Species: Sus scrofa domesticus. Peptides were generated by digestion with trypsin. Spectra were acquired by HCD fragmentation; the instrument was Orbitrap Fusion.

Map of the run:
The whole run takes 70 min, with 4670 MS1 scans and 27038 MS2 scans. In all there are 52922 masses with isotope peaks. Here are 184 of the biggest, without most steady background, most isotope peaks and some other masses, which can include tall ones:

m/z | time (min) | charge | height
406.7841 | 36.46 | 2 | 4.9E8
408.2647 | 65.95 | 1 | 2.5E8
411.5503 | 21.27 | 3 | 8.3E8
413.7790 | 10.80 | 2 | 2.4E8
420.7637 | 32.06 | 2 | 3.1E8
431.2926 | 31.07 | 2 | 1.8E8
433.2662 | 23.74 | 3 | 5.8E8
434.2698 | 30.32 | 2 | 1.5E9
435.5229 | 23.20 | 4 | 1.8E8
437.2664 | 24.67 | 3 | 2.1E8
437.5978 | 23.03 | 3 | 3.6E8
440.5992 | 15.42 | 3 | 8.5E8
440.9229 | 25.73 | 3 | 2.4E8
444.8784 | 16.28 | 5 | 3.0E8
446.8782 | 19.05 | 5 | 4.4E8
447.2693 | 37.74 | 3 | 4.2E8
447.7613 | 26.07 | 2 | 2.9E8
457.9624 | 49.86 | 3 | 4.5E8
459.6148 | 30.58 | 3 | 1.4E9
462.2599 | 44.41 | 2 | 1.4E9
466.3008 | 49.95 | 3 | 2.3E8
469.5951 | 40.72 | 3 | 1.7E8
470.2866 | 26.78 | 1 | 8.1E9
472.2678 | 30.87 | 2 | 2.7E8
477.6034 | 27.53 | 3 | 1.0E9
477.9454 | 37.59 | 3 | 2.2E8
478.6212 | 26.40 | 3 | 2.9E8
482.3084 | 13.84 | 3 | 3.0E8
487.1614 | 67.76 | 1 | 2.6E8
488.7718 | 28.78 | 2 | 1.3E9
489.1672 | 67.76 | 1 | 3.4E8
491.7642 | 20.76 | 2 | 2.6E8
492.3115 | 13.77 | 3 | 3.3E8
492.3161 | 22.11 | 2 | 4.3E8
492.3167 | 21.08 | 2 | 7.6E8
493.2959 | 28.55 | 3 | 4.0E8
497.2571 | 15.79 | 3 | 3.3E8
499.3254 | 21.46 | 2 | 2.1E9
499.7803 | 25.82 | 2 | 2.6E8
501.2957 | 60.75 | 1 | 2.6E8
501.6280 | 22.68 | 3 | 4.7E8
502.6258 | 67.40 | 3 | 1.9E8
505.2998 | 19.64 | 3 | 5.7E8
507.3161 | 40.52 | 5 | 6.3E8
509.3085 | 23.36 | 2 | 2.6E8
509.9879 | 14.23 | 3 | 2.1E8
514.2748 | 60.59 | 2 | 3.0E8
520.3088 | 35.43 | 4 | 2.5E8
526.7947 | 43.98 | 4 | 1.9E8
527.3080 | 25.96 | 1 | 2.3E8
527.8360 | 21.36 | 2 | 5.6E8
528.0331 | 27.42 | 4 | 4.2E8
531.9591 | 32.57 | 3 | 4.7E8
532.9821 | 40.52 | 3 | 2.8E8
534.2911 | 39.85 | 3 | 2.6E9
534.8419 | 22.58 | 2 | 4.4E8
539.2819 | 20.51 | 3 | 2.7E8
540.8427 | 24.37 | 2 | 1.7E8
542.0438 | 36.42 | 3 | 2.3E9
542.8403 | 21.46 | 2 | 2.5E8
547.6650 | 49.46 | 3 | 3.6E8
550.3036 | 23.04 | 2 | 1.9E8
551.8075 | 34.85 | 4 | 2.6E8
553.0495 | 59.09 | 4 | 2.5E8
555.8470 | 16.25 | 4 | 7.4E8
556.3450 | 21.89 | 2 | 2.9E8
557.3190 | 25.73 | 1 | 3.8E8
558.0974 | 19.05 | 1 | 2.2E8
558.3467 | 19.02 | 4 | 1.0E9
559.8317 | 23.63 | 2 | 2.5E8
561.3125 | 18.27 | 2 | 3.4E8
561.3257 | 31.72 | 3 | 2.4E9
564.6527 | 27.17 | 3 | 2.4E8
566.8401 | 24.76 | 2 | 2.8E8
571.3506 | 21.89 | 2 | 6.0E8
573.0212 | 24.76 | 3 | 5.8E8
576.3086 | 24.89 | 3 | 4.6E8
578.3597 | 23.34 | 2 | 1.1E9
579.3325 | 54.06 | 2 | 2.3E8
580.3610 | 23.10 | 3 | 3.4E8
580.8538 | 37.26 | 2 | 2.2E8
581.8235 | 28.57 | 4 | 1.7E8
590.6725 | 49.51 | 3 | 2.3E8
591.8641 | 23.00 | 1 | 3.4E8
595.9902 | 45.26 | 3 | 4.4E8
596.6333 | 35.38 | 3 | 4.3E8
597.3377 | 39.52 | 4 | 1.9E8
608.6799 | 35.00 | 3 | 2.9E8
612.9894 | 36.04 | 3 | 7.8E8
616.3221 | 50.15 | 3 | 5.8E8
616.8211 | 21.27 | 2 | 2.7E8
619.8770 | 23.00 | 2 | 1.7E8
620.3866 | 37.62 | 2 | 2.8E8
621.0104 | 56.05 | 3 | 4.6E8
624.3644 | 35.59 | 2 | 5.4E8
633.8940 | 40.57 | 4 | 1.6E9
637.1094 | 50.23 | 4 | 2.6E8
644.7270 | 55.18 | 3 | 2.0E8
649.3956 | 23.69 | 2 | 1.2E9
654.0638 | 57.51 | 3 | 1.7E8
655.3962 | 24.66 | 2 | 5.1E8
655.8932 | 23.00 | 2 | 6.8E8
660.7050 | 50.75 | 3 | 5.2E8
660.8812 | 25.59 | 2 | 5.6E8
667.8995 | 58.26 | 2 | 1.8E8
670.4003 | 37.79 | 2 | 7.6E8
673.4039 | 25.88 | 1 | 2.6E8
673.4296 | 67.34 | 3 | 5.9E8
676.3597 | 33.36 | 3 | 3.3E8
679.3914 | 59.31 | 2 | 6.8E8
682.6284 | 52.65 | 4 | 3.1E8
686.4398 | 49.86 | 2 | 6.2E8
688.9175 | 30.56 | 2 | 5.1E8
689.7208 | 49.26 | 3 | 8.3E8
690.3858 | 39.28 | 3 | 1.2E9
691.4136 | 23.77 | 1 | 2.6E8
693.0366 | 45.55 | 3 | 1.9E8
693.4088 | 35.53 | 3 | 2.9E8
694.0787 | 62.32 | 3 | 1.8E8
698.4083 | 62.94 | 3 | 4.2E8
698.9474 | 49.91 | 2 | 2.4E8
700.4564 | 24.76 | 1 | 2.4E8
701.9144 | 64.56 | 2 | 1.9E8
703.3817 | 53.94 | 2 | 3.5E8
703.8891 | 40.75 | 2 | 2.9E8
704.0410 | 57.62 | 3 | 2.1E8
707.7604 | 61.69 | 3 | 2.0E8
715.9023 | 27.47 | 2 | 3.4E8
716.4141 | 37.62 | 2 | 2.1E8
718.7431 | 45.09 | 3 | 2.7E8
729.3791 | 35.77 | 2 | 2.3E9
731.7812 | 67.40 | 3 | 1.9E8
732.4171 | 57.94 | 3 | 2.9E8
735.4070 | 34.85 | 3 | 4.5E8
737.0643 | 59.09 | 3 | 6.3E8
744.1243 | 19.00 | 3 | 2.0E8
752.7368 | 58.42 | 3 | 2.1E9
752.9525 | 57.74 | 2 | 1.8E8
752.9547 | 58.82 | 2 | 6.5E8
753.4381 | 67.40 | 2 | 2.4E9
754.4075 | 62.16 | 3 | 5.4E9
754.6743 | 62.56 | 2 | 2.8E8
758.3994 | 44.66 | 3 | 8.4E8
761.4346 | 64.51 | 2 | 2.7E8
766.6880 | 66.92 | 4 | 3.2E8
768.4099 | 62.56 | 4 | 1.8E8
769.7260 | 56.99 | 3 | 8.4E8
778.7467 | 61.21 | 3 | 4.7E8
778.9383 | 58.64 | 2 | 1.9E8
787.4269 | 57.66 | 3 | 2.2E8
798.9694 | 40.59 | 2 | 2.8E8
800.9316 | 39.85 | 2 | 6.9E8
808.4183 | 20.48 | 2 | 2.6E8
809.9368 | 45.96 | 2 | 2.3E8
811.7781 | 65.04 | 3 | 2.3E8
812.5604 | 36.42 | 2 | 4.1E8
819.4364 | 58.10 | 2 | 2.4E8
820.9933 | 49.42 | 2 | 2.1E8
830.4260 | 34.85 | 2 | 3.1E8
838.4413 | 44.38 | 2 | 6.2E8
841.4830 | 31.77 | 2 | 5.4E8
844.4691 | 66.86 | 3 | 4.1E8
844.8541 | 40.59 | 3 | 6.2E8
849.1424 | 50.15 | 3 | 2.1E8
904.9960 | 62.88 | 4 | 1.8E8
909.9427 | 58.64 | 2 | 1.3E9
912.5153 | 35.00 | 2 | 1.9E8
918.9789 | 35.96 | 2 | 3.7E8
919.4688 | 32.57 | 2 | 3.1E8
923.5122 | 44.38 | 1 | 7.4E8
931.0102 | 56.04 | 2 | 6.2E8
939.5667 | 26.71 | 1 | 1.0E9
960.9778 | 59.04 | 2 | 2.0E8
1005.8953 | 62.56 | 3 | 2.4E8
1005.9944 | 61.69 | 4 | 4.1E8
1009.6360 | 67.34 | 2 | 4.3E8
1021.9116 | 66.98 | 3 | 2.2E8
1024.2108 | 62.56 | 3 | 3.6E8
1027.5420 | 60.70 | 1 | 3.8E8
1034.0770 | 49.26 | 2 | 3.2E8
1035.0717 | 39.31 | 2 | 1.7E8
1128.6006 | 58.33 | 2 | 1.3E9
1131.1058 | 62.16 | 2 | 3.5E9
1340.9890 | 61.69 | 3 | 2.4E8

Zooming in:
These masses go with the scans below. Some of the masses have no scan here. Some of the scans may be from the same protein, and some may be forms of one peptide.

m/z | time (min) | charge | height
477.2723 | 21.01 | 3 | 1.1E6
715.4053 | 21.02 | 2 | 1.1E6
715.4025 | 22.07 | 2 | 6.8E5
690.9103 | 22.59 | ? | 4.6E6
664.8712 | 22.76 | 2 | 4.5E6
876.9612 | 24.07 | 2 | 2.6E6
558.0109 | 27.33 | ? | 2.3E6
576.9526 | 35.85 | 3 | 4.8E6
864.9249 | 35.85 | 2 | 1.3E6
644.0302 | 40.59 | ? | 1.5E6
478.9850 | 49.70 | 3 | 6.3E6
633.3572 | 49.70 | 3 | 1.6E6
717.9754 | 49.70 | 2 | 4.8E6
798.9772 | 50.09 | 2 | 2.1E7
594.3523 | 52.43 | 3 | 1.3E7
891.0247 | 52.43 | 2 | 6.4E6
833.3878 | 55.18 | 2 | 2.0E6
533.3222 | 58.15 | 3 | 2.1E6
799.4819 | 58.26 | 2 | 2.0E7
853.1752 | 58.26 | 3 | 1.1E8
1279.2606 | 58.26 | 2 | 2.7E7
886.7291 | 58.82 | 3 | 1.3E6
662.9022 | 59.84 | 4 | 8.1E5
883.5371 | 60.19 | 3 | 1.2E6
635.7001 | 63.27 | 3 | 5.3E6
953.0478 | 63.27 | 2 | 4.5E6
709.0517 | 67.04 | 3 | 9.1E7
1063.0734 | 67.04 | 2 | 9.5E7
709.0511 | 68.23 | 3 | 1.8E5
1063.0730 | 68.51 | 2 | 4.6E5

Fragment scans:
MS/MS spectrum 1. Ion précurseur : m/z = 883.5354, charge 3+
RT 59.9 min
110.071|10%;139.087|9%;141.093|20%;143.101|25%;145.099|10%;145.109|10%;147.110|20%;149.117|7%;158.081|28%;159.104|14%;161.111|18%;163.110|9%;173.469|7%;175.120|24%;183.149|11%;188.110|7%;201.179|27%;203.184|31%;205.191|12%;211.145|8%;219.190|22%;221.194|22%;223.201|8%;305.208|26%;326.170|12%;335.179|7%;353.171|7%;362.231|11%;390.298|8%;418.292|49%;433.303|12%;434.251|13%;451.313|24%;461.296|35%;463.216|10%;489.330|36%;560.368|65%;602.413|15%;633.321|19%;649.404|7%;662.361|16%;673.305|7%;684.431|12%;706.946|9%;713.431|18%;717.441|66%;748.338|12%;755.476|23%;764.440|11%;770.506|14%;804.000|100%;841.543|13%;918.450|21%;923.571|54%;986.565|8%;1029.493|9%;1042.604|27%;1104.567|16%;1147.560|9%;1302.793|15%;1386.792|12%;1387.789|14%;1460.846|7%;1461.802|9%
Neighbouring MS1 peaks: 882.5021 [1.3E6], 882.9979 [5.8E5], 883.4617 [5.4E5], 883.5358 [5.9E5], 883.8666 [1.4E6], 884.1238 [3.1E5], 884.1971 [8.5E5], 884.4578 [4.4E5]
Peak labels:
175.120 → y1 +R
713.431 → y6
923.571 → y8 +PI
706.946 → y10^2+ +GK(itraq8)
755.476 → y11^2+ +P
804.000 → y12^2+ +P
418.292 → b1 +(itraq8)-L
489.330 → b2 +A
602.413 → b3 +L
717.441 → b4 +D
1042.604 → b7 +PID
390.298 → a1
326.170 → internal-LDP
684.431 → internal-PPGK(itraq8)
Candidate: (itraq8)-LALDPIDPPGK(itraq8)PIPLNITR (99%)

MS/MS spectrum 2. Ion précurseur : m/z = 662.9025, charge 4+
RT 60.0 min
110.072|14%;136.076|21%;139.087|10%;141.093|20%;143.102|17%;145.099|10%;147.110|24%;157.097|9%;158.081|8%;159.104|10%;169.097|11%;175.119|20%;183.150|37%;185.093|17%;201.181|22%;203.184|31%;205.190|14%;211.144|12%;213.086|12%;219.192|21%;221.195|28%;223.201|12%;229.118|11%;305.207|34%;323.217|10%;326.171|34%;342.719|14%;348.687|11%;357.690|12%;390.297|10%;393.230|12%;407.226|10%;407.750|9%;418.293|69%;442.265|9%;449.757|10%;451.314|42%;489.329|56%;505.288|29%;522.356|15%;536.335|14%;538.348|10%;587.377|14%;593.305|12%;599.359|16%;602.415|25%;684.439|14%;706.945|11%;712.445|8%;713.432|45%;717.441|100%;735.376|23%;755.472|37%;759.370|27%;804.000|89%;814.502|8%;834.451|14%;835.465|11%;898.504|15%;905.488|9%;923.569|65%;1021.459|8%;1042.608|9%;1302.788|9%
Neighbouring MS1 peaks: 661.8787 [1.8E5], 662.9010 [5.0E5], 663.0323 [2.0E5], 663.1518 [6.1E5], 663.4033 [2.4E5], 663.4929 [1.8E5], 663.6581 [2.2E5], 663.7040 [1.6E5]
Same neutral mass as scan 1, in a different charge state and at about the same time. The peaks in common include scan 1's b4, b7, y1, y6, y8, y10^2+, y11^2+ and y12^2+.
Peak labels:
175.119 → y1 +R
713.432 → y6
923.569 → y8 +PI
706.945 → y10^2+ +GK(itraq8)
755.472 → y11^2+ +P
804.000 → y12^2+ +P
536.335 → y12^3+
418.293 → b1 +(itraq8)-L
489.329 → b2 +A
602.415 → b3 +L
717.441 → b4 +D
814.502 → b5 +P
1042.608 → b7 +ID
599.359 → y5-NH3
390.297 → a1
183.150 → internal-PI-CO
185.093 → internal-DP-CO
211.144 → internal-PI
213.086 → internal-DP
229.118 → internal-LD
326.171 → internal-LDP
442.265 → internal-LNIT
587.377 → internal-PGK(itraq8)
Candidate: (itraq8)-LALDPIDPPGK(itraq8)PIPLNITR (99%)

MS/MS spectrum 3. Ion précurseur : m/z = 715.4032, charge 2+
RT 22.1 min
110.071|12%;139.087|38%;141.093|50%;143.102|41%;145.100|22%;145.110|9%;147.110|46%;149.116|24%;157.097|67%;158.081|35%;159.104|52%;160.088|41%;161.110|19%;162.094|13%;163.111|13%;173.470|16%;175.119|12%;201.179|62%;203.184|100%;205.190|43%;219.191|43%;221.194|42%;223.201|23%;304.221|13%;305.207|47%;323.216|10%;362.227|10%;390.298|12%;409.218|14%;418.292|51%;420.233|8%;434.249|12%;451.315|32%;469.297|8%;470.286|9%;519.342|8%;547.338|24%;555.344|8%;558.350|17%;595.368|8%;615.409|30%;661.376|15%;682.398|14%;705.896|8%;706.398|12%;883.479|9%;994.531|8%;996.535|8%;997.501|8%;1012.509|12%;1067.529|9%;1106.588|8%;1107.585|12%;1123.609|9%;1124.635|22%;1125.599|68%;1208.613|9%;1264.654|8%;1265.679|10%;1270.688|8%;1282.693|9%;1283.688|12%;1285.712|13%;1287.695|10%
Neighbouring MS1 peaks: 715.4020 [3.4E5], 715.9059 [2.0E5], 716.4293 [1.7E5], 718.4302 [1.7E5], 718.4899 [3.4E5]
Peak labels:
451.315 → y1 +K(itraq8)
595.368 → y3 +GS
682.398 → y4 +S
883.479 → y6 +NS
1012.509 → y7 +E
418.292 → b1 +(itraq8)-L
547.338 → b2 +E
661.376 → b3 +N
390.298 → a1
519.342 → a2
706.398 → precursor-H2O^2+
Candidate: (itraq8)-LENSSGSK(itraq8) (45%); alternatively (itraq8)-IENSSGSK(itraq8) (45%)
The sequence fits with Ile and with Leu.

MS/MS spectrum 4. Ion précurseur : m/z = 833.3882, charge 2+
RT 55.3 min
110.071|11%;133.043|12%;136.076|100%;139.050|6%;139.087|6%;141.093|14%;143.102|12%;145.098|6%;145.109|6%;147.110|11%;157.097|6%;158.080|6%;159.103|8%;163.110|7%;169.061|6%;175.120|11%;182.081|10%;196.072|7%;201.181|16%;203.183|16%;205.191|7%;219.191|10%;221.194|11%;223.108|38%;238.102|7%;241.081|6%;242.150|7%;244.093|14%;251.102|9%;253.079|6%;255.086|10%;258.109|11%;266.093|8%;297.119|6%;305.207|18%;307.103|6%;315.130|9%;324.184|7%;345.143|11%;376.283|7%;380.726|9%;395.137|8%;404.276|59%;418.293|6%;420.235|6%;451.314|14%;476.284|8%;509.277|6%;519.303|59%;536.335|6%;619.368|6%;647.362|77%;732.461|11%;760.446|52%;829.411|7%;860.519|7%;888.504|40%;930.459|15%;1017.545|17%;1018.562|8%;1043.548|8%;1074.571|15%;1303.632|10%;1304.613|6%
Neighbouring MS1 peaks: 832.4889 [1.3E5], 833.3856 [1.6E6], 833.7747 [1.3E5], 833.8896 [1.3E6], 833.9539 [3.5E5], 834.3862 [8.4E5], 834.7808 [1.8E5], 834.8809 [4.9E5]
Peak labels:
182.081 → y1 +Y
345.143 → y2 +Y
404.276 → b1 +(itraq8)-V
519.303 → b2 +D
647.362 → b3 +Q
760.446 → b4 +L
888.504 → b5 +Q
1017.545 → b6 +E
1074.571 → b7 +G
1304.613 → b9-NH3
376.283 → a1
619.368 → a3
223.108 → internal-SY-CO
242.150 → internal-QL
244.093 → internal-DQ
251.102 → internal-SY
258.109 → internal-QE
297.119 → internal-QEG-H2O
315.130 → internal-QEG
133.043 → imm. C(cam)
136.076 → imm. Y
Candidate: (itraq8)-VDQLQEGC(cam)SYY (99%)

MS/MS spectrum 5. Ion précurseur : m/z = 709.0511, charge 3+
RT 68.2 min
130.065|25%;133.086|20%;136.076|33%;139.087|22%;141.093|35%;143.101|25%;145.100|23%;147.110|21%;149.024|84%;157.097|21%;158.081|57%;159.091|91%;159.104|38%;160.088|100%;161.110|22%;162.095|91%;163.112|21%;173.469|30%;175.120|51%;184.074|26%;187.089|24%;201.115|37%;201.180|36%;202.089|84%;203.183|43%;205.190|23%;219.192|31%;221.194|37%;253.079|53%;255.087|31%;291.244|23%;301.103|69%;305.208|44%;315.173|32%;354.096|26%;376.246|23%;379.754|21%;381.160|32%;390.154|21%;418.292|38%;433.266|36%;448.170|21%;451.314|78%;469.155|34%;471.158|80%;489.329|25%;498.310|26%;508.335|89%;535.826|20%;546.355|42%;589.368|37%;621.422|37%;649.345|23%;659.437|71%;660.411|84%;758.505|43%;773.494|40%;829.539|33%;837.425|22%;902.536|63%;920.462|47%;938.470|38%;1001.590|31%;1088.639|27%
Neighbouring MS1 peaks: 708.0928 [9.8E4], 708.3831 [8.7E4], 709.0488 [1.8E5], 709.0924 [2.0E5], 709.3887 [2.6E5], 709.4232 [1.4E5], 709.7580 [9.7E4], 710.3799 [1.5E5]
Peak labels:
175.120 → y1 +R
589.368 → y5
660.411 → y6 +A
773.494 → y7 +L
902.536 → y8 +E
1001.590 → y9 +V
433.266 → b1 +(itraq8)-Q
649.345 → b3 +TD
837.425 → b5 +ST
938.470 → b6 +T
920.462 → b6-H2O
159.091 → imm. W
Candidate: (itraq8)-QTDSTTWVELATTVIR (99%)

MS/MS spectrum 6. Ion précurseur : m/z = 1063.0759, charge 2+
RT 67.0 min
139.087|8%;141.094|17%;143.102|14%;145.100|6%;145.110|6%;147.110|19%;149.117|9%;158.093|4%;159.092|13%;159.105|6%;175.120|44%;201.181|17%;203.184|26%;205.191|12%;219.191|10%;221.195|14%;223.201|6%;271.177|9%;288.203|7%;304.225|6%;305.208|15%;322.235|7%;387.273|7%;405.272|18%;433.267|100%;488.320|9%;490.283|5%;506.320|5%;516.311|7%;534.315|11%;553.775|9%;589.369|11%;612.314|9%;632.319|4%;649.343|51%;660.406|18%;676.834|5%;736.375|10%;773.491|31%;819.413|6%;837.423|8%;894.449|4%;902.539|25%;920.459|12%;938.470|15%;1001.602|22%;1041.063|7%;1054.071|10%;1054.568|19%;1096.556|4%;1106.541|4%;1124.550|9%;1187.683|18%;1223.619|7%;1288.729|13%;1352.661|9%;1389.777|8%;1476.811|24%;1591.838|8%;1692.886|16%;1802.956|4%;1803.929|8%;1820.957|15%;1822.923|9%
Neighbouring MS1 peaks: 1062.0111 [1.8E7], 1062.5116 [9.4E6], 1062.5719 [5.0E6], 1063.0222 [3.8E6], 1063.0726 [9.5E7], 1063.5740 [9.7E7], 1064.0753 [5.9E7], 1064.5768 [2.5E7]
The same neutral mass as scan 5, in a different charge state. Recurring here: that scan's b5, b6, y1, y5, y6, y7, y8 and y9.
Peak labels:
175.120 → y1 +R
288.203 → y2 +I
387.273 → y3 +V
488.320 → y4 +T
589.369 → y5 +T
660.406 → y6 +A
773.491 → y7 +L
902.539 → y8 +E
1001.602 → y9 +V
1187.683 → y10 +W
1288.729 → y11 +T
1389.777 → y12 +T
1476.811 → y13 +S
1591.838 → y14 +D
1692.886 → y15 +T
433.267 → b1 +(itraq8)-Q
534.315 → b2 +T
649.343 → b3 +D
736.375 → b4 +S
837.423 → b5 +T
938.470 → b6 +T
1124.550 → b7 +W
1223.619 → b8 +V
1352.661 → b9 +E
158.093 → y1-NH3
271.177 → y2-NH3
516.311 → b2-H2O
632.319 → b3-NH3
819.413 → b5-H2O
920.459 → b6-H2O
1106.541 → b7-H2O
405.272 → a1
506.320 → a2
1096.556 → a7
1054.071 → precursor-H2O^2+
1054.568 → precursor-NH3^2+
159.092 → imm. W
Candidate: (itraq8)-QTDSTTWVELATTVIR (99%)

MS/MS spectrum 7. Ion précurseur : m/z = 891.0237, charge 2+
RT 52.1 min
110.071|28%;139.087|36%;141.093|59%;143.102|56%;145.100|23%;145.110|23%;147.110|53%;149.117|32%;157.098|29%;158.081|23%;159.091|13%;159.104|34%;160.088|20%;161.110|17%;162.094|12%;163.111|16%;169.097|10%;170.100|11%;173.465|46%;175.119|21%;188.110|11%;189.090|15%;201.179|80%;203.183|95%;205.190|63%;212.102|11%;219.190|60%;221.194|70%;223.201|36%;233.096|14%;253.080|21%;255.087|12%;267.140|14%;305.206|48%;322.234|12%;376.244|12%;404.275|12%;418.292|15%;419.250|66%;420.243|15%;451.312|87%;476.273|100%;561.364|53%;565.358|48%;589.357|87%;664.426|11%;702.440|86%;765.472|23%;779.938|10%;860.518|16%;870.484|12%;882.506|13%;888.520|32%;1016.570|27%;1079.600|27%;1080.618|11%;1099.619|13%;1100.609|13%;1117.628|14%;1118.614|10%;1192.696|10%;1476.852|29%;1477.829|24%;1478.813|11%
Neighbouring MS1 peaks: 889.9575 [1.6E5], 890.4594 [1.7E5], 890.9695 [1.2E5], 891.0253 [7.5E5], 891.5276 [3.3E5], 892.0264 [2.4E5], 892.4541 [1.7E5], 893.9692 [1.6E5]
Peak labels:
451.312 → y1 +K(itraq8)
565.358 → y2 +N
664.426 → y3 +V
765.472 → y4 +T
1079.600 → y6 +WQ
1192.696 → y7 +L
419.250 → b1 +(itraq8)-N
476.273 → b2 +G
589.357 → b3 +I
702.440 → b4 +L
888.520 → b5 +W
1016.570 → b6 +Q
1117.628 → b7 +T
1099.619 → b7-H2O
1100.609 → b7-NH3
561.364 → a3
860.518 → a5
882.506 → precursor-NH3^2+
159.091 → imm. W
Candidate: (itraq8)-NGILWQTVNK(itraq8) (99%)

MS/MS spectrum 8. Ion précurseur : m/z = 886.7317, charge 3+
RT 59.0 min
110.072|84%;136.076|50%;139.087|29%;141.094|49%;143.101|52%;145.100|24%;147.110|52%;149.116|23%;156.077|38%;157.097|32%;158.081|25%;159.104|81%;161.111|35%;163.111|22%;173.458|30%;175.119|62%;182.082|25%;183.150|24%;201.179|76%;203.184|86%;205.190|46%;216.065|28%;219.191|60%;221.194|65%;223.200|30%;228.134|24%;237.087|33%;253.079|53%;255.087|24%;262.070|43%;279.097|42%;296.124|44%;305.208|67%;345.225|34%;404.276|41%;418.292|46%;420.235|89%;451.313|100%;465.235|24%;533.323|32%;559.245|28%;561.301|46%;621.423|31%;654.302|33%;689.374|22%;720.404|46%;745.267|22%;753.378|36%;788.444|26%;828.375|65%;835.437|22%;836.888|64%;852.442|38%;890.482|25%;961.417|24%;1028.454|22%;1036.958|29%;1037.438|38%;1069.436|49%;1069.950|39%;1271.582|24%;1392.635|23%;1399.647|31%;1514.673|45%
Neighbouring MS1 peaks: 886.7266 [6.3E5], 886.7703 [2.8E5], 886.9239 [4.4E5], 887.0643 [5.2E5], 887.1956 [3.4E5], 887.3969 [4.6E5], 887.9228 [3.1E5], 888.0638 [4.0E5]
Peak labels:
182.082 → y1 +Y
296.124 → y2 +N
420.235 → b1 +(itraq8)-D
654.302 → b3 +SM(ox)
753.378 → b4 +V
852.442 → b5 +V
1392.635 → b9
279.097 → y2-NH3
1037.438 → y10-NH3
689.374 → b4-CH4SO
788.444 → b5-CH4SO
110.072 → imm. H
136.076 → imm. Y
Candidate: (itraq8)-DSM(ox)VVC(cam)WGHPDSDGGSEIINY (80%); alternatively none of these (20%)

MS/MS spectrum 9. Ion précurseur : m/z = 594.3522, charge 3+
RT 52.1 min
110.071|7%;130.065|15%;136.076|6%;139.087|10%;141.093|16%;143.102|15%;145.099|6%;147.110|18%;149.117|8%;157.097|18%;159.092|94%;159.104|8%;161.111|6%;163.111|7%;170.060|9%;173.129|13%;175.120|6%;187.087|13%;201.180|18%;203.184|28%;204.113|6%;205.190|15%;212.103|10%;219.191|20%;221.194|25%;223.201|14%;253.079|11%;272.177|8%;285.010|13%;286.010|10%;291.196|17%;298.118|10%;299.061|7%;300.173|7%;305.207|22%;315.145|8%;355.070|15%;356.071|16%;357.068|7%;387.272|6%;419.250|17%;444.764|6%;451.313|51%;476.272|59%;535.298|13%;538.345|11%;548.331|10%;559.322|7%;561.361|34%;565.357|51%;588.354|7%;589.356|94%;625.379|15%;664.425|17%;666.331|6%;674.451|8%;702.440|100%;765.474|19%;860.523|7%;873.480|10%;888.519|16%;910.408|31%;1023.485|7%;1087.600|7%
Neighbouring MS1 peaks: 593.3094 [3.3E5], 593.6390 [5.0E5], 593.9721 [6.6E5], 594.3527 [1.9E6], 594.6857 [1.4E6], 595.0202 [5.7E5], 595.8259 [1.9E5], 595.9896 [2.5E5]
The same neutral mass as scan 7, at another charge and at about the same time. Recurring here: that scan's b2, b3, b4, b5, y1, y2, y3 and y4.
Peak labels:
451.313 → y1 +K(itraq8)
565.357 → y2 +N
664.425 → y3 +V
765.474 → y4 +T
419.250 → b1 +(itraq8)-N
476.272 → b2 +G
589.356 → b3 +I
702.440 → b4 +L
888.519 → b5 +W
548.331 → y2-NH3
561.361 → a3
860.523 → a5
588.354 → precursor-H2O^3+
315.145 → internal-WQ
159.092 → imm. W
Candidate: (itraq8)-NGILWQTVNK(itraq8) (99%)

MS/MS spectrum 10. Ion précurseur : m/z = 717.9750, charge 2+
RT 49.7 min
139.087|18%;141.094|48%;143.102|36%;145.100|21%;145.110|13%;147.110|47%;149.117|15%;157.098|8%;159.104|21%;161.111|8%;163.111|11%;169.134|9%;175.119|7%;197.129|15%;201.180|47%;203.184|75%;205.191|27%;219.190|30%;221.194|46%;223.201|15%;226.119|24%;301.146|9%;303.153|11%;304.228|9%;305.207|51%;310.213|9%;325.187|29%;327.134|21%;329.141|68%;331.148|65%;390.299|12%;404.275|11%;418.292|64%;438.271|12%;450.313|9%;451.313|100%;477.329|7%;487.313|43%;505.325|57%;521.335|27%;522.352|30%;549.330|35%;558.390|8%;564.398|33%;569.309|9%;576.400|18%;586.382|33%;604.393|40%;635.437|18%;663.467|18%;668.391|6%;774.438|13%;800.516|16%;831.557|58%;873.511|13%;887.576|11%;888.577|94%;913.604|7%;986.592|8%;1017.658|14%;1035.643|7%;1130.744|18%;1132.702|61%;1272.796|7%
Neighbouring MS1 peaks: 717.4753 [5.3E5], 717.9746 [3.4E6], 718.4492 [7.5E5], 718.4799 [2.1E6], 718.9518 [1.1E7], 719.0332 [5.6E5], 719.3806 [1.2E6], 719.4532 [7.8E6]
Peak labels:
451.313 → y1 +K(itraq8)
522.352 → y2 +A
635.437 → y3 +I
831.557 → y5 +PV
1017.658 → y7 +SV
418.292 → b1 +(itraq8)-L
505.325 → b2 +S
604.393 → b3 +V
800.516 → b5 +PV
913.604 → b6 +I
487.313 → b2-H2O
586.382 → b3-H2O
390.299 → a1
477.329 → a2
576.400 → a3
310.213 → internal-PVI
Candidate: (itraq8)-LSVPVIAK(itraq8) (99%)

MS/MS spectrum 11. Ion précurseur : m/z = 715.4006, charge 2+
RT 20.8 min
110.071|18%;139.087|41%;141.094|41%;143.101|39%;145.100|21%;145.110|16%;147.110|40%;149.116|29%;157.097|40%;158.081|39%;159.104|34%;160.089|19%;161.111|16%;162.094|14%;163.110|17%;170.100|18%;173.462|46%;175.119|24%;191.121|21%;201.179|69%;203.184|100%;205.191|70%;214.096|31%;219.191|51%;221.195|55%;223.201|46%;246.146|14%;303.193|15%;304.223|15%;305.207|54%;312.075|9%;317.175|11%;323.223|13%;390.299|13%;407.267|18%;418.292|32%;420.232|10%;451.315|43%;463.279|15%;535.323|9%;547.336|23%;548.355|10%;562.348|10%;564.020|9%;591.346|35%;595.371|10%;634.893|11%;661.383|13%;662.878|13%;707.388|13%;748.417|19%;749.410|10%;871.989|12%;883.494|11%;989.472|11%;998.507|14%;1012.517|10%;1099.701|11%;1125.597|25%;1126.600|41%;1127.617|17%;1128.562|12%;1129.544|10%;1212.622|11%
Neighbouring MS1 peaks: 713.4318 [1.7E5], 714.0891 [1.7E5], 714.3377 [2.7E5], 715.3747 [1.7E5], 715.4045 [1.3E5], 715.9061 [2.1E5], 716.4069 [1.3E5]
Peak labels:
451.315 → y1 +K(itraq8)
595.371 → y3 +GS
883.494 → y6 +NSS
1012.517 → y7 +E
418.292 → b1 +(itraq8)-L
547.336 → b2 +E
661.383 → b3 +N
748.417 → b4 +S
390.299 → a1
Candidate: (itraq8)-LENSSGSK(itraq8) (45%); alternatively (itraq8)-IENSSGSK(itraq8) (45%)
The sequence fits with Ile and with Leu.

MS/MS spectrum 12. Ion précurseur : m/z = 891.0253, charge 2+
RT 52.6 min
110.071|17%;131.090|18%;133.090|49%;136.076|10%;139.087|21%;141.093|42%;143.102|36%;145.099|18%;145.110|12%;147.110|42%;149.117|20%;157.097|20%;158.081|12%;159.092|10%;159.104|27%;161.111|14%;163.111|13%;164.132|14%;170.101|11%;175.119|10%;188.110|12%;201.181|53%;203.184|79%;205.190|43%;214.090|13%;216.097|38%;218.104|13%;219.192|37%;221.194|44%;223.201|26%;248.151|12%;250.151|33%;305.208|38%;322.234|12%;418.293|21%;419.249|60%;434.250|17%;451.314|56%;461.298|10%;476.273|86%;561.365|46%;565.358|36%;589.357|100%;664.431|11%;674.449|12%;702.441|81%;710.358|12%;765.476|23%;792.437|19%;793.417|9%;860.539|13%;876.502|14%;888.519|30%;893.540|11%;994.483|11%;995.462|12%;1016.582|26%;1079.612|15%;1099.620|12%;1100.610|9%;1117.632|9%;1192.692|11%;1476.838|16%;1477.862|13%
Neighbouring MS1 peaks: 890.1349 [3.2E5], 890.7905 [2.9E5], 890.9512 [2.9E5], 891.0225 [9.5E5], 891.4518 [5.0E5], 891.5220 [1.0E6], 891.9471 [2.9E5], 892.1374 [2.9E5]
Same neutral mass as scan 9, in a different charge state. The peaks in common include scan 9's b2, b3, b4, b5, y1, y2, y3 and y4.
Peak labels:
451.314 → y1 +K(itraq8)
565.358 → y2 +N
664.431 → y3 +V
765.476 → y4 +T
893.540 → y5 +Q
1079.612 → y6 +W
1192.692 → y7 +L
419.249 → b1 +(itraq8)-N
476.273 → b2 +G
589.357 → b3 +I
702.441 → b4 +L
888.519 → b5 +W
1016.582 → b6 +Q
1117.632 → b7 +T
876.502 → y5-NH3
1099.620 → b7-H2O
1100.610 → b7-NH3
561.365 → a3
674.449 → a4
159.092 → imm. W
Candidate: (itraq8)-NGILWQTVNK(itraq8) (99%)

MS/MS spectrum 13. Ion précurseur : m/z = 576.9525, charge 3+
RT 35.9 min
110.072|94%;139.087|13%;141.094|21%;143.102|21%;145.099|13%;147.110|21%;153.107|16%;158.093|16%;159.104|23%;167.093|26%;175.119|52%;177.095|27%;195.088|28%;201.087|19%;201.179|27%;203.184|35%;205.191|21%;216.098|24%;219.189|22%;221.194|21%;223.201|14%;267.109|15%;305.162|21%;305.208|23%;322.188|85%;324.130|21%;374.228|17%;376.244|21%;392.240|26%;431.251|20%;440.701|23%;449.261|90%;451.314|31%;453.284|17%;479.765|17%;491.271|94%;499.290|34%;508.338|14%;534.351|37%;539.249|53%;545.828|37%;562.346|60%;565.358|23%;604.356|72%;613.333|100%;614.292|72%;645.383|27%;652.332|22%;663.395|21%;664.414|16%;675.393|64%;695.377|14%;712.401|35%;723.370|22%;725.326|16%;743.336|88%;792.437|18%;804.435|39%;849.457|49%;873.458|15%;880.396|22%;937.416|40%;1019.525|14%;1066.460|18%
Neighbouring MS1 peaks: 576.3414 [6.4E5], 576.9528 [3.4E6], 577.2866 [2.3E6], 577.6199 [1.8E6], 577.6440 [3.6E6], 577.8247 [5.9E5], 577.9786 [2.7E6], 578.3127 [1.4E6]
Peak labels:
175.119 → y1 +R
322.188 → y2 +F
614.292 → y4 +YE
743.336 → y5 +E
880.396 → y6 +H
440.701 → y6^2+
937.416 → y7 +G
1066.460 → y8 +E
392.240 → b1 +(itraq8)-S
449.261 → b2 +G
562.346 → b3 +L
663.395 → b4 +T
792.437 → b5 +E
849.457 → b6 +G
158.093 → y1-NH3
305.162 → y2-NH3
725.326 → y5-H2O
431.251 → b2-H2O
645.383 → b4-H2O
534.351 → a3
167.093 → internal-GH-CO
195.088 → internal-GH
267.109 → internal-HE
324.130 → internal-EGH
110.072 → imm. H
Candidate: (itraq8)-SGLTEGHEYEFR (99%)

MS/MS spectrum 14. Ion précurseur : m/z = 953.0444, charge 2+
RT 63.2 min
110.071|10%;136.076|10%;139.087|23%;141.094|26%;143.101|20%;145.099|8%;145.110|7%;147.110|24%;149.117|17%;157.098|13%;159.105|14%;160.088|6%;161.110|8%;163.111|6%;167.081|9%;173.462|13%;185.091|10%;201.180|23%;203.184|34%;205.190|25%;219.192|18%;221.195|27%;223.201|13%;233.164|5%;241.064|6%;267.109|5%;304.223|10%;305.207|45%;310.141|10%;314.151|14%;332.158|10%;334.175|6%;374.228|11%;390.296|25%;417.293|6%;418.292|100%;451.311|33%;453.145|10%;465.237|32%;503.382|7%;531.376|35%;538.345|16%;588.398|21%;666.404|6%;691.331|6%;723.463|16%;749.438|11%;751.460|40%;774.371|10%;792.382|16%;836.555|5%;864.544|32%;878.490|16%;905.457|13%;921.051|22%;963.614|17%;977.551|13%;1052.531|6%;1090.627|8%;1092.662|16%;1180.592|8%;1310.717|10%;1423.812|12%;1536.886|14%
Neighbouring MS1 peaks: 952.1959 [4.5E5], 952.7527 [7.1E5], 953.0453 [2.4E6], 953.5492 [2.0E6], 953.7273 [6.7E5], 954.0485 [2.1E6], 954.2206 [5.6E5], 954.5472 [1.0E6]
Peak labels:
451.311 → y1 +K(itraq8)
538.345 → y2 +S
666.404 → y3 +Q
418.292 → b1 +(itraq8)-I
531.376 → b2 +L
588.398 → b3 +G
751.460 → b4 +Y
864.544 → b5 +I
963.614 → b6 +V
1092.662 → b7 +E
749.438 → y4-CH4SO
977.551 → y6-CH4SO
1090.627 → y7-CH4SO
1310.717 → y9-CH4SO
390.296 → a1
503.382 → a2
723.463 → a4
836.555 → a5
921.051 → precursor-CH4SO^2+
334.175 → internal-LGY
136.076 → imm. Y
Candidate: (itraq8)-ILGYIVEM(ox)QSK(itraq8) (99%)

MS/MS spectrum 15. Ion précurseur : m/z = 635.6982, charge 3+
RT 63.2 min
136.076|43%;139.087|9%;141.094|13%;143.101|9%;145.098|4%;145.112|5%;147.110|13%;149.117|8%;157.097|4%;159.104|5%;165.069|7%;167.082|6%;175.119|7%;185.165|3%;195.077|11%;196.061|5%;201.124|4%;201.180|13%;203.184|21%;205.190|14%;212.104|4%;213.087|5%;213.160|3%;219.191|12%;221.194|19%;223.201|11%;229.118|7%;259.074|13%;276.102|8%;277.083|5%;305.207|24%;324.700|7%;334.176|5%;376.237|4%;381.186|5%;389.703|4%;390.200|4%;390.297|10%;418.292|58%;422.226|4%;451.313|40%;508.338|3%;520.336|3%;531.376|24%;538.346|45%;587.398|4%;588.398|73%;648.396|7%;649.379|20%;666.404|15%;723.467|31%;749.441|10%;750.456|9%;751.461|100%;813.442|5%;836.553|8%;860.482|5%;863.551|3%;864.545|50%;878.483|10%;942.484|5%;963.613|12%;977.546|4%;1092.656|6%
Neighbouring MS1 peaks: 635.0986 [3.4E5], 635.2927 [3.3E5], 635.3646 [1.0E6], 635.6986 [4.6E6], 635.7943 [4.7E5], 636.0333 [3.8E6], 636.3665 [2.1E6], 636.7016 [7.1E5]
Same neutral mass as scan 14, at another charge and at about the same time. The peaks in common include scan 14's b3, b4, b5, b6, b7, y1, y2 and y3.
Peak labels:
451.313 → y1 +K(itraq8)
538.346 → y2 +S
666.404 → y3 +Q
813.442 → y4 +M(ox)
942.484 → y5 +E
418.292 → b1 +(itraq8)-I
531.376 → b2 +L
588.398 → b3 +G
751.461 → b4 +Y
864.545 → b5 +I
963.613 → b6 +V
1092.656 → b7 +E
520.336 → y2-H2O
648.396 → y3-H2O
649.379 → y3-NH3
324.700 → y3-H2O^2+
749.441 → y4-CH4SO
878.483 → y5-CH4SO
977.546 → y6-CH4SO
390.297 → a1
723.467 → a4
836.553 → a5
185.165 → internal-IV-CO
201.124 → internal-VE-CO
213.160 → internal-IV
229.118 → internal-VE
259.074 → internal-EM(ox)-H2O
277.083 → internal-EM(ox)
334.176 → internal-LGY
136.076 → imm. Y
Candidate: (itraq8)-ILGYIVEM(ox)QSK(itraq8) (99%)

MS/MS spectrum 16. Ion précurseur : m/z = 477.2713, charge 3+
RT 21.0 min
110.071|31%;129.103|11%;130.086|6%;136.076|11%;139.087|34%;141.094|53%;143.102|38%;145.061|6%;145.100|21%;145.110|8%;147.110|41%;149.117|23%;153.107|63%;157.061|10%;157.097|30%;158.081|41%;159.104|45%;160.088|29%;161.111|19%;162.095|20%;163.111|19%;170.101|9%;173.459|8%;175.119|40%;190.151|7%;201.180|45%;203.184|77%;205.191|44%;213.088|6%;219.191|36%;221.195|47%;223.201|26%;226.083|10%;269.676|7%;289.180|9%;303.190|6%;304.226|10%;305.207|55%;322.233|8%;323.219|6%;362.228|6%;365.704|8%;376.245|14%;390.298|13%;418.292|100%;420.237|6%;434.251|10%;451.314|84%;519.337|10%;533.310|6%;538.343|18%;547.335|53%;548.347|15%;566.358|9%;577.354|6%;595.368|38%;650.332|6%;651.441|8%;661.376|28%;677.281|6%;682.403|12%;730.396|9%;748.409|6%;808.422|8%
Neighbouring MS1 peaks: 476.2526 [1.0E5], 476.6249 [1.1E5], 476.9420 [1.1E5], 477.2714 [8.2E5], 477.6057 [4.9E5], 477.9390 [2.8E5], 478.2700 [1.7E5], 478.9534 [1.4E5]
Peak labels:
451.314 → y1 +K(itraq8)
538.343 → y2 +S
269.676 → y2^2+
595.368 → y3 +G
682.403 → y4 +S
418.292 → b1 +(itraq8)-L
547.335 → b2 +E
661.376 → b3 +N
748.409 → b4 +S
577.354 → y3-H2O
289.180 → y3-H2O^2+
730.396 → b4-H2O
390.298 → a1
519.337 → a2
Candidate: (itraq8)-LENSSGSK(itraq8) (50%); alternatively (itraq8)-IENSSGSK(itraq8) (50%)
The sequence fits with Ile and with Leu.

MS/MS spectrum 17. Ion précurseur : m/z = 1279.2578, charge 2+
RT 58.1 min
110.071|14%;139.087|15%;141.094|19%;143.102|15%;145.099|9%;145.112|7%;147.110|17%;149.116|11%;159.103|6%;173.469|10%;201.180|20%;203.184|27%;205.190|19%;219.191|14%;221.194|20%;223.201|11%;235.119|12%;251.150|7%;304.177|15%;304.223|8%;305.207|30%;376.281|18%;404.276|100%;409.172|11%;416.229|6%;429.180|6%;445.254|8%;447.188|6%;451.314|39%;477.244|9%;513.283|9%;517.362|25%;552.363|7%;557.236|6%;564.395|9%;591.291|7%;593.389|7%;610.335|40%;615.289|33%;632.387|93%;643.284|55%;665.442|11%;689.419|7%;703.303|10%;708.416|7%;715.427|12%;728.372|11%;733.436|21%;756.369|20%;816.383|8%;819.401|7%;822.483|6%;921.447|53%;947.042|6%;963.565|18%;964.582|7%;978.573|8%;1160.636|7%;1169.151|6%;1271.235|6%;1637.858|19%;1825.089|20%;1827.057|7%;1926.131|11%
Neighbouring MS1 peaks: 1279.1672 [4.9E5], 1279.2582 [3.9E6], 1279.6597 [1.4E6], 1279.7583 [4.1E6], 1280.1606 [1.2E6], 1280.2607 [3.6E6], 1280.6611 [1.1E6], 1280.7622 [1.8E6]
Peak labels:
451.314 → y1 +K(itraq8)
552.363 → y2 +T
665.442 → y3 +I
978.573 → y6 +PTD
1825.089 → y14
1926.131 → y15 +T
963.565 → y15^2+
404.276 → b1 +(itraq8)-V
517.362 → b2 +L
632.387 → b3 +D
733.436 → b4 +T
947.042 → b15^2+
715.427 → b4-H2O
376.281 → a1
Candidate: (itraq8)-VLDTPGPVLNLRPTDITK(itraq8) (90%)

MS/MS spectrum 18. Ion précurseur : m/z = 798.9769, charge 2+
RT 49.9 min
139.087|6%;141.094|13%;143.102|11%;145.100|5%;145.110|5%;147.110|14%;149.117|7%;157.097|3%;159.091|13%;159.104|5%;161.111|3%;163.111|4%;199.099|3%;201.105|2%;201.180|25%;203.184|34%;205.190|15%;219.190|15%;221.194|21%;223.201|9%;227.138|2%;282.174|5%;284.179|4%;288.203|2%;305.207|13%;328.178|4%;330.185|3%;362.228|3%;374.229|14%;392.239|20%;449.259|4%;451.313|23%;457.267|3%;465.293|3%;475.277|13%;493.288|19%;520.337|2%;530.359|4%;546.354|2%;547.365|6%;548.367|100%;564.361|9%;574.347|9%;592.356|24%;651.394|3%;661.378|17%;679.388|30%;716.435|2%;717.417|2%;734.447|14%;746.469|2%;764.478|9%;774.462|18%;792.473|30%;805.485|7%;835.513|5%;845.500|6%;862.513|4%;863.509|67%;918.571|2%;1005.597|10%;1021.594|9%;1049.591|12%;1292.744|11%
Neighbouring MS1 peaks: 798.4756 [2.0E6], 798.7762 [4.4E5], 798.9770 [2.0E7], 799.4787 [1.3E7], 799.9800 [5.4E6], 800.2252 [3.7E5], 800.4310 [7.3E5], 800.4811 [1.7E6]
Peak labels:
451.313 → y1 +K(itraq8)
548.367 → y2 +P
734.447 → y3 +W
805.485 → y4 +A
918.571 → y5 +L
1005.597 → y6 +S
392.239 → b1 +(itraq8)-S
493.288 → b2 +T
592.356 → b3 +V
679.388 → b4 +S
792.473 → b5 +L
863.509 → b6 +A
1049.591 → b7 +W
530.359 → y2-H2O
716.435 → y3-H2O
717.417 → y3-NH3
475.277 → b2-H2O
574.347 → b3-H2O
661.378 → b4-H2O
774.462 → b5-H2O
845.500 → b6-H2O
465.293 → a2
564.361 → a3
651.394 → a4
764.478 → a5
835.513 → a6
1021.594 → a7
159.091 → imm. W
Candidate: (itraq8)-STVSLAWPK(itraq8) (99%)

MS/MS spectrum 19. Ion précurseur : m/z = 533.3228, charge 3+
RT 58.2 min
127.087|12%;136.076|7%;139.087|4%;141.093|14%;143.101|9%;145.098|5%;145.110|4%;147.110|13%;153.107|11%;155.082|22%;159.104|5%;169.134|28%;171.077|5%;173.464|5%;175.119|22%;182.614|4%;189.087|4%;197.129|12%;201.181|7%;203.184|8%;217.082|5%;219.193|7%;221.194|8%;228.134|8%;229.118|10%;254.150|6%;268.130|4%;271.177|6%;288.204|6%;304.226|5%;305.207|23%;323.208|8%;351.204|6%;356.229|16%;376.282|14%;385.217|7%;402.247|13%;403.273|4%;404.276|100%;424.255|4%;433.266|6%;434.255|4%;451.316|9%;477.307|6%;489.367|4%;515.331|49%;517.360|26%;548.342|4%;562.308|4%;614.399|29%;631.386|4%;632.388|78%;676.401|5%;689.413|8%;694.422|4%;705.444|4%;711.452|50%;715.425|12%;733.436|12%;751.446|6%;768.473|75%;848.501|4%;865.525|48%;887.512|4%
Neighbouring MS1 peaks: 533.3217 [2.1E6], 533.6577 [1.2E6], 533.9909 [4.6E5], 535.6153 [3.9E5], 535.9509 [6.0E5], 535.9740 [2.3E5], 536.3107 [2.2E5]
Against scan 17, this peptide measures about 959.55 Da lighter. Recurring here: scan 17's b2, b3 and b4. Shifted by that mass: that scan's y14 to 865.525 (y8 here).
Peak labels:
175.119 → y1 +R
288.204 → y2 +L
402.247 → y3 +N
515.331 → y4 +L
614.399 → y5 +V
711.452 → y6 +P
356.229 → y6^2+
768.473 → y7 +G
865.525 → y8 +P
433.266 → y8^2+
517.360 → b2 +(itraq8)-VL
632.388 → b3 +D
733.436 → b4 +T
887.512 → b6 +PG
271.177 → y2-NH3
385.217 → y3-NH3
694.422 → y6-NH3
751.446 → y7-NH3
848.501 → y8-NH3
715.425 → b4-H2O
376.282 → a1
489.367 → a2
705.444 → a4
127.087 → internal-PG-CO
155.082 → internal-PG
169.134 → internal-PV-CO
189.087 → internal-DT-CO
197.129 → internal-PV
217.082 → internal-DT
228.134 → internal-LN
229.118 → internal-LD
254.150 → internal-GPV
351.204 → internal-PGPV
424.255 → internal-PVLN
Candidate: (itraq8)-VLDTPGPVLNLR (99%)

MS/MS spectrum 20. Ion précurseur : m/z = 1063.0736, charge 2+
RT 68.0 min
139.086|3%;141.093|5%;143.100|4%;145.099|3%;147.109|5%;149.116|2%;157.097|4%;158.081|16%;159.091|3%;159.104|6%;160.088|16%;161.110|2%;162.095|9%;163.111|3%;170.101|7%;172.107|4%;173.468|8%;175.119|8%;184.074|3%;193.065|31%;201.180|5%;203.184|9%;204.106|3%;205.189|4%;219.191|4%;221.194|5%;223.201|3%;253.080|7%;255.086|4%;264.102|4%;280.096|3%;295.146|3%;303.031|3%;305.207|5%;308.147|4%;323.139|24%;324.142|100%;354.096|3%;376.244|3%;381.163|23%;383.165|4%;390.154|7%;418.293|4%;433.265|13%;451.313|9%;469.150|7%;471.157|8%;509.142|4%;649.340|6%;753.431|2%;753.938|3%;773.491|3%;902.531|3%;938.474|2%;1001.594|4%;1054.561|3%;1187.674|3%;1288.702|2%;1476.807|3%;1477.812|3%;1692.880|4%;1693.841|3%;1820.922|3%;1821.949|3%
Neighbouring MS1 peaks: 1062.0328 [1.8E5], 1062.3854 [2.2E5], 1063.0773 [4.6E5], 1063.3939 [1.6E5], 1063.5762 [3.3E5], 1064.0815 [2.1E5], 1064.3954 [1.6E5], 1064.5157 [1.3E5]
Same neutral mass as scan 5, in a different charge state and at about the same time. Shared peaks include scan 5's b1, b3, b6, y1, y7, y8 and y9.
Peak labels:
175.119 → y1 +R
773.491 → y7
902.531 → y8 +E
1001.594 → y9 +V
1187.674 → y10 +W
1288.702 → y11 +T
1476.807 → y13 +ST
1692.880 → y15 +TD
433.265 → b1 +(itraq8)-Q
649.340 → b3 +TD
938.474 → b6 +STT
1820.922 → b14-NH3
1054.561 → precursor-NH3^2+
159.091 → imm. W
1477.812 → y13 M+1
Candidate: (itraq8)-QTDSTTWVELATTVIR (90%)

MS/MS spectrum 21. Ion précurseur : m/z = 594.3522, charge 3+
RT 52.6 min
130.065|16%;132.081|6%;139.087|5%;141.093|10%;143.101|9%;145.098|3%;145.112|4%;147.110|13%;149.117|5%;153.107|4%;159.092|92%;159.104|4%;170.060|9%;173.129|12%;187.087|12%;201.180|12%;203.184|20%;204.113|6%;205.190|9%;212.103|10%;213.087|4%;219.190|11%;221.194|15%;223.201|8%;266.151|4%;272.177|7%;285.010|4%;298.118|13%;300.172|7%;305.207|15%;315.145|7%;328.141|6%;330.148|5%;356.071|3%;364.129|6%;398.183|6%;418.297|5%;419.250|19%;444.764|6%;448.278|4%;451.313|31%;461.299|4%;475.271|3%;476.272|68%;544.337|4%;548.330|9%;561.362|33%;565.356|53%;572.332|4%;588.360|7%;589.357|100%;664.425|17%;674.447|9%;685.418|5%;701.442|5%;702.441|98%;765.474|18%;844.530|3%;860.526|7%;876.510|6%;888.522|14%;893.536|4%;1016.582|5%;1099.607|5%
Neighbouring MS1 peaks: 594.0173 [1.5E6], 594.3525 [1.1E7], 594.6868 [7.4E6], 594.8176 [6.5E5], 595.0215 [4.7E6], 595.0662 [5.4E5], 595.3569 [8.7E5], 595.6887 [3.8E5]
The same precursor as scan 9. Shared peaks include that scan's b2, b3, b4, b5, y1, y2, y3 and y4.
Peak labels:
451.313 → y1 +K(itraq8)
565.356 → y2 +N
664.425 → y3 +V
765.474 → y4 +T
893.536 → y5 +Q
419.250 → b1 +(itraq8)-N
476.272 → b2 +G
589.357 → b3 +I
702.441 → b4 +L
888.522 → b5 +W
1016.582 → b6 +Q
548.330 → y2-NH3
876.510 → y5-NH3
572.332 → b3-NH3
685.418 → b4-NH3
1099.607 → b7-H2O
448.278 → a2
561.362 → a3
674.447 → a4
860.526 → a5
588.360 → precursor-H2O^3+
315.145 → internal-WQ
159.092 → imm. W
Candidate: (itraq8)-NGILWQTVNK(itraq8) (99%)

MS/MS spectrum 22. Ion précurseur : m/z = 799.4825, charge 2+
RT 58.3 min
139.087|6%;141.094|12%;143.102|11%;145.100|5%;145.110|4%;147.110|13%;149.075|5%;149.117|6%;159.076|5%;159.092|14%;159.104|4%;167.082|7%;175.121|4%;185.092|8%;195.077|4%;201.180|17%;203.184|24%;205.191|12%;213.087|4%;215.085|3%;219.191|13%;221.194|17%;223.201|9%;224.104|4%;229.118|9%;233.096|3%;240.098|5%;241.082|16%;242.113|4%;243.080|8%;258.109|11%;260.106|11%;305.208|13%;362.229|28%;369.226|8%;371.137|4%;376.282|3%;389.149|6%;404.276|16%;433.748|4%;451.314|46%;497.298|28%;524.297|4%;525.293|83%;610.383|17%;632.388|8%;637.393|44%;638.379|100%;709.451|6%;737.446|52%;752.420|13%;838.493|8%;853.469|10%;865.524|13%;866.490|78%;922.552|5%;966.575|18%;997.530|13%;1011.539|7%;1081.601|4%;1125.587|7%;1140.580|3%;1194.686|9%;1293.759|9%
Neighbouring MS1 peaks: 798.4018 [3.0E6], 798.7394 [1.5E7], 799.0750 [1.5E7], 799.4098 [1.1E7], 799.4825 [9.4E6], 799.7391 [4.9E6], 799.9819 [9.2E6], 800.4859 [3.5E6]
The same neutral mass as scan 19, at another charge and at about the same time. Shared peaks include that scan's b3, y1 and y8.
Peak labels:
175.121 → y1 +R
865.524 → y8
966.575 → y9 +T
1081.601 → y10 +D
1194.686 → y11 +L
404.276 → b1 +(itraq8)-V
632.388 → b3 +LD
1293.759 → b10-NH3
376.282 → a1
Candidate: (itraq8)-VLDTPGPVLNLR (55%); alternatively none of these (45%)

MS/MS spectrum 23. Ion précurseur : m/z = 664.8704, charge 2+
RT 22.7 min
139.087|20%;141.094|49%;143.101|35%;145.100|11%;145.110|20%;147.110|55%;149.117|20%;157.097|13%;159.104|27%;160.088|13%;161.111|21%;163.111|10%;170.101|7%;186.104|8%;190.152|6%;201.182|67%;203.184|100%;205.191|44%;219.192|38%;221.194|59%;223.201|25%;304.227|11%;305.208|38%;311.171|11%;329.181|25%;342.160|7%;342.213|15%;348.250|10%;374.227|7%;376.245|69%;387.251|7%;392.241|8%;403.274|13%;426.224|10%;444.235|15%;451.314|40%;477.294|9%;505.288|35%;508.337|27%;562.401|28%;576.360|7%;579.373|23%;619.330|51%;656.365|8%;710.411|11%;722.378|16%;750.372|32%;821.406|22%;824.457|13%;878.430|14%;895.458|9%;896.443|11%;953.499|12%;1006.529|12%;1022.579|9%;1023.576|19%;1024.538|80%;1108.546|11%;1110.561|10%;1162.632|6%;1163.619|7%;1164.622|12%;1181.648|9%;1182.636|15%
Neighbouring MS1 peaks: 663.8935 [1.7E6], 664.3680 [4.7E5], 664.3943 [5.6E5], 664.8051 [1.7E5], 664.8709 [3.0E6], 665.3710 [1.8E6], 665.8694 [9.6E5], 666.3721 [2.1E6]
Peak labels:
451.314 → y1 +K(itraq8)
508.337 → y2 +G
579.373 → y3 +A
710.411 → y4 +M
824.457 → y5 +N
953.499 → y6 +E
376.245 → b1 +(itraq8)-A
505.288 → b2 +E
619.330 → b3 +N
750.372 → b4 +M
821.406 → b5 +A
878.430 → b6 +G
348.250 → a1
477.294 → a2
722.378 → a4
656.365 → precursor-NH3^2+
Candidate: (itraq8)-AENMAGK(itraq8) (99%)

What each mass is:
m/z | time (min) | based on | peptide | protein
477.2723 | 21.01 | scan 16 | (itraq8)-LENSSGSK(itraq8) (I or L uncertain) | Titin (A0A480SN35)
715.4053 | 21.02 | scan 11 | (itraq8)-LENSSGSK(itraq8) (I or L uncertain) | Titin (A0A480SN35)
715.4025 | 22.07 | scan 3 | (itraq8)-LENSSGSK(itraq8) (I or L uncertain) | Titin (A0A480SN35)
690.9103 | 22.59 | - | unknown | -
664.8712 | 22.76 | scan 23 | (itraq8)-AENMAGK(itraq8) | Titin (A0A480SN35)
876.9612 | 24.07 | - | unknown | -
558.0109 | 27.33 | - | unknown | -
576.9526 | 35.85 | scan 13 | (itraq8)-SGLTEGHEYEFR | Titin (A0A480SN35)
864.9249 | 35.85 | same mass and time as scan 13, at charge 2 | (itraq8)-SGLTEGHEYEFR | Titin (A0A480SN35)
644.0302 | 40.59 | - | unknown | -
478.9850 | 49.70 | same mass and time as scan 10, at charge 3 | (itraq8)-LSVPVIAK(itraq8) | Titin (A0A480SN35)
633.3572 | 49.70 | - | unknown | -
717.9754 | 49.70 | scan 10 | (itraq8)-LSVPVIAK(itraq8) | Titin (A0A480SN35)
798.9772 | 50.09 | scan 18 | (itraq8)-STVSLAWPK(itraq8) | Titin (A0A480SN35)
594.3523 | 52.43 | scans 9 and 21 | (itraq8)-NGILWQTVNK(itraq8) | Titin (A0A480SN35)
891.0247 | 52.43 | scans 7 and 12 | (itraq8)-NGILWQTVNK(itraq8) | Titin (A0A480SN35)
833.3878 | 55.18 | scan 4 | (itraq8)-VDQLQEGC(cam)SYY | Titin (A0A480SN35)
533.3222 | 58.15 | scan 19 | (itraq8)-VLDTPGPVLNLR | Titin (A0A480SN35)
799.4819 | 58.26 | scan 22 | (itraq8)-VLDTPGPVLNLR (uncertain) | Titin (A0A480SN35), if the peptide is right
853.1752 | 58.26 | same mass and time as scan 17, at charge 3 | (itraq8)-VLDTPGPVLNLRPTDITK(itraq8) | Titin (A0A480SN35)
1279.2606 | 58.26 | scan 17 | (itraq8)-VLDTPGPVLNLRPTDITK(itraq8) | Titin (A0A480SN35)
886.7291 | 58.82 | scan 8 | (itraq8)-DSM(ox)VVC(cam)WGHPDSDGGSEIINY (uncertain) | Titin (A0A480SN35), if the peptide is right
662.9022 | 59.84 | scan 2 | (itraq8)-LALDPIDPPGK(itraq8)PIPLNITR | Titin (A0A480SN35)
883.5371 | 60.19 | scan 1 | (itraq8)-LALDPIDPPGK(itraq8)PIPLNITR | Titin (A0A480SN35)
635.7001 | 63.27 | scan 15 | (itraq8)-ILGYIVEM(ox)QSK(itraq8) | Titin (A0A480SN35)
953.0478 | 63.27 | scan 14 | (itraq8)-ILGYIVEM(ox)QSK(itraq8) | Titin (A0A480SN35)
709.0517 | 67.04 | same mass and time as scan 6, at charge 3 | (itraq8)-QTDSTTWVELATTVIR | Titin (A0A480SN35)
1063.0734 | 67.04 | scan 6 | (itraq8)-QTDSTTWVELATTVIR | Titin (A0A480SN35)
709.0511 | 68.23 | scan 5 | (itraq8)-QTDSTTWVELATTVIR | Titin (A0A480SN35)
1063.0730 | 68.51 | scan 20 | (itraq8)-QTDSTTWVELATTVIR | Titin (A0A480SN35)

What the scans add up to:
- Scans 1, 2, 3, 4, 5, 6, 7, 9, 10, 11, 12, 13, 14, 15, 16, 17, 18, 19, 20, 21 and 23: 12 peptides of Titin (A0A480SN35). These scans cover residues 15639-15656, 15754-15762, 15975-15990, 16076-16085, 16110-16116, 16127-16145, 16492-16503, 16708-16715, 16787-16797, 16855-16865 and 16910-16917 of its 28113 residues. Scans 8 and 22 may belong here too.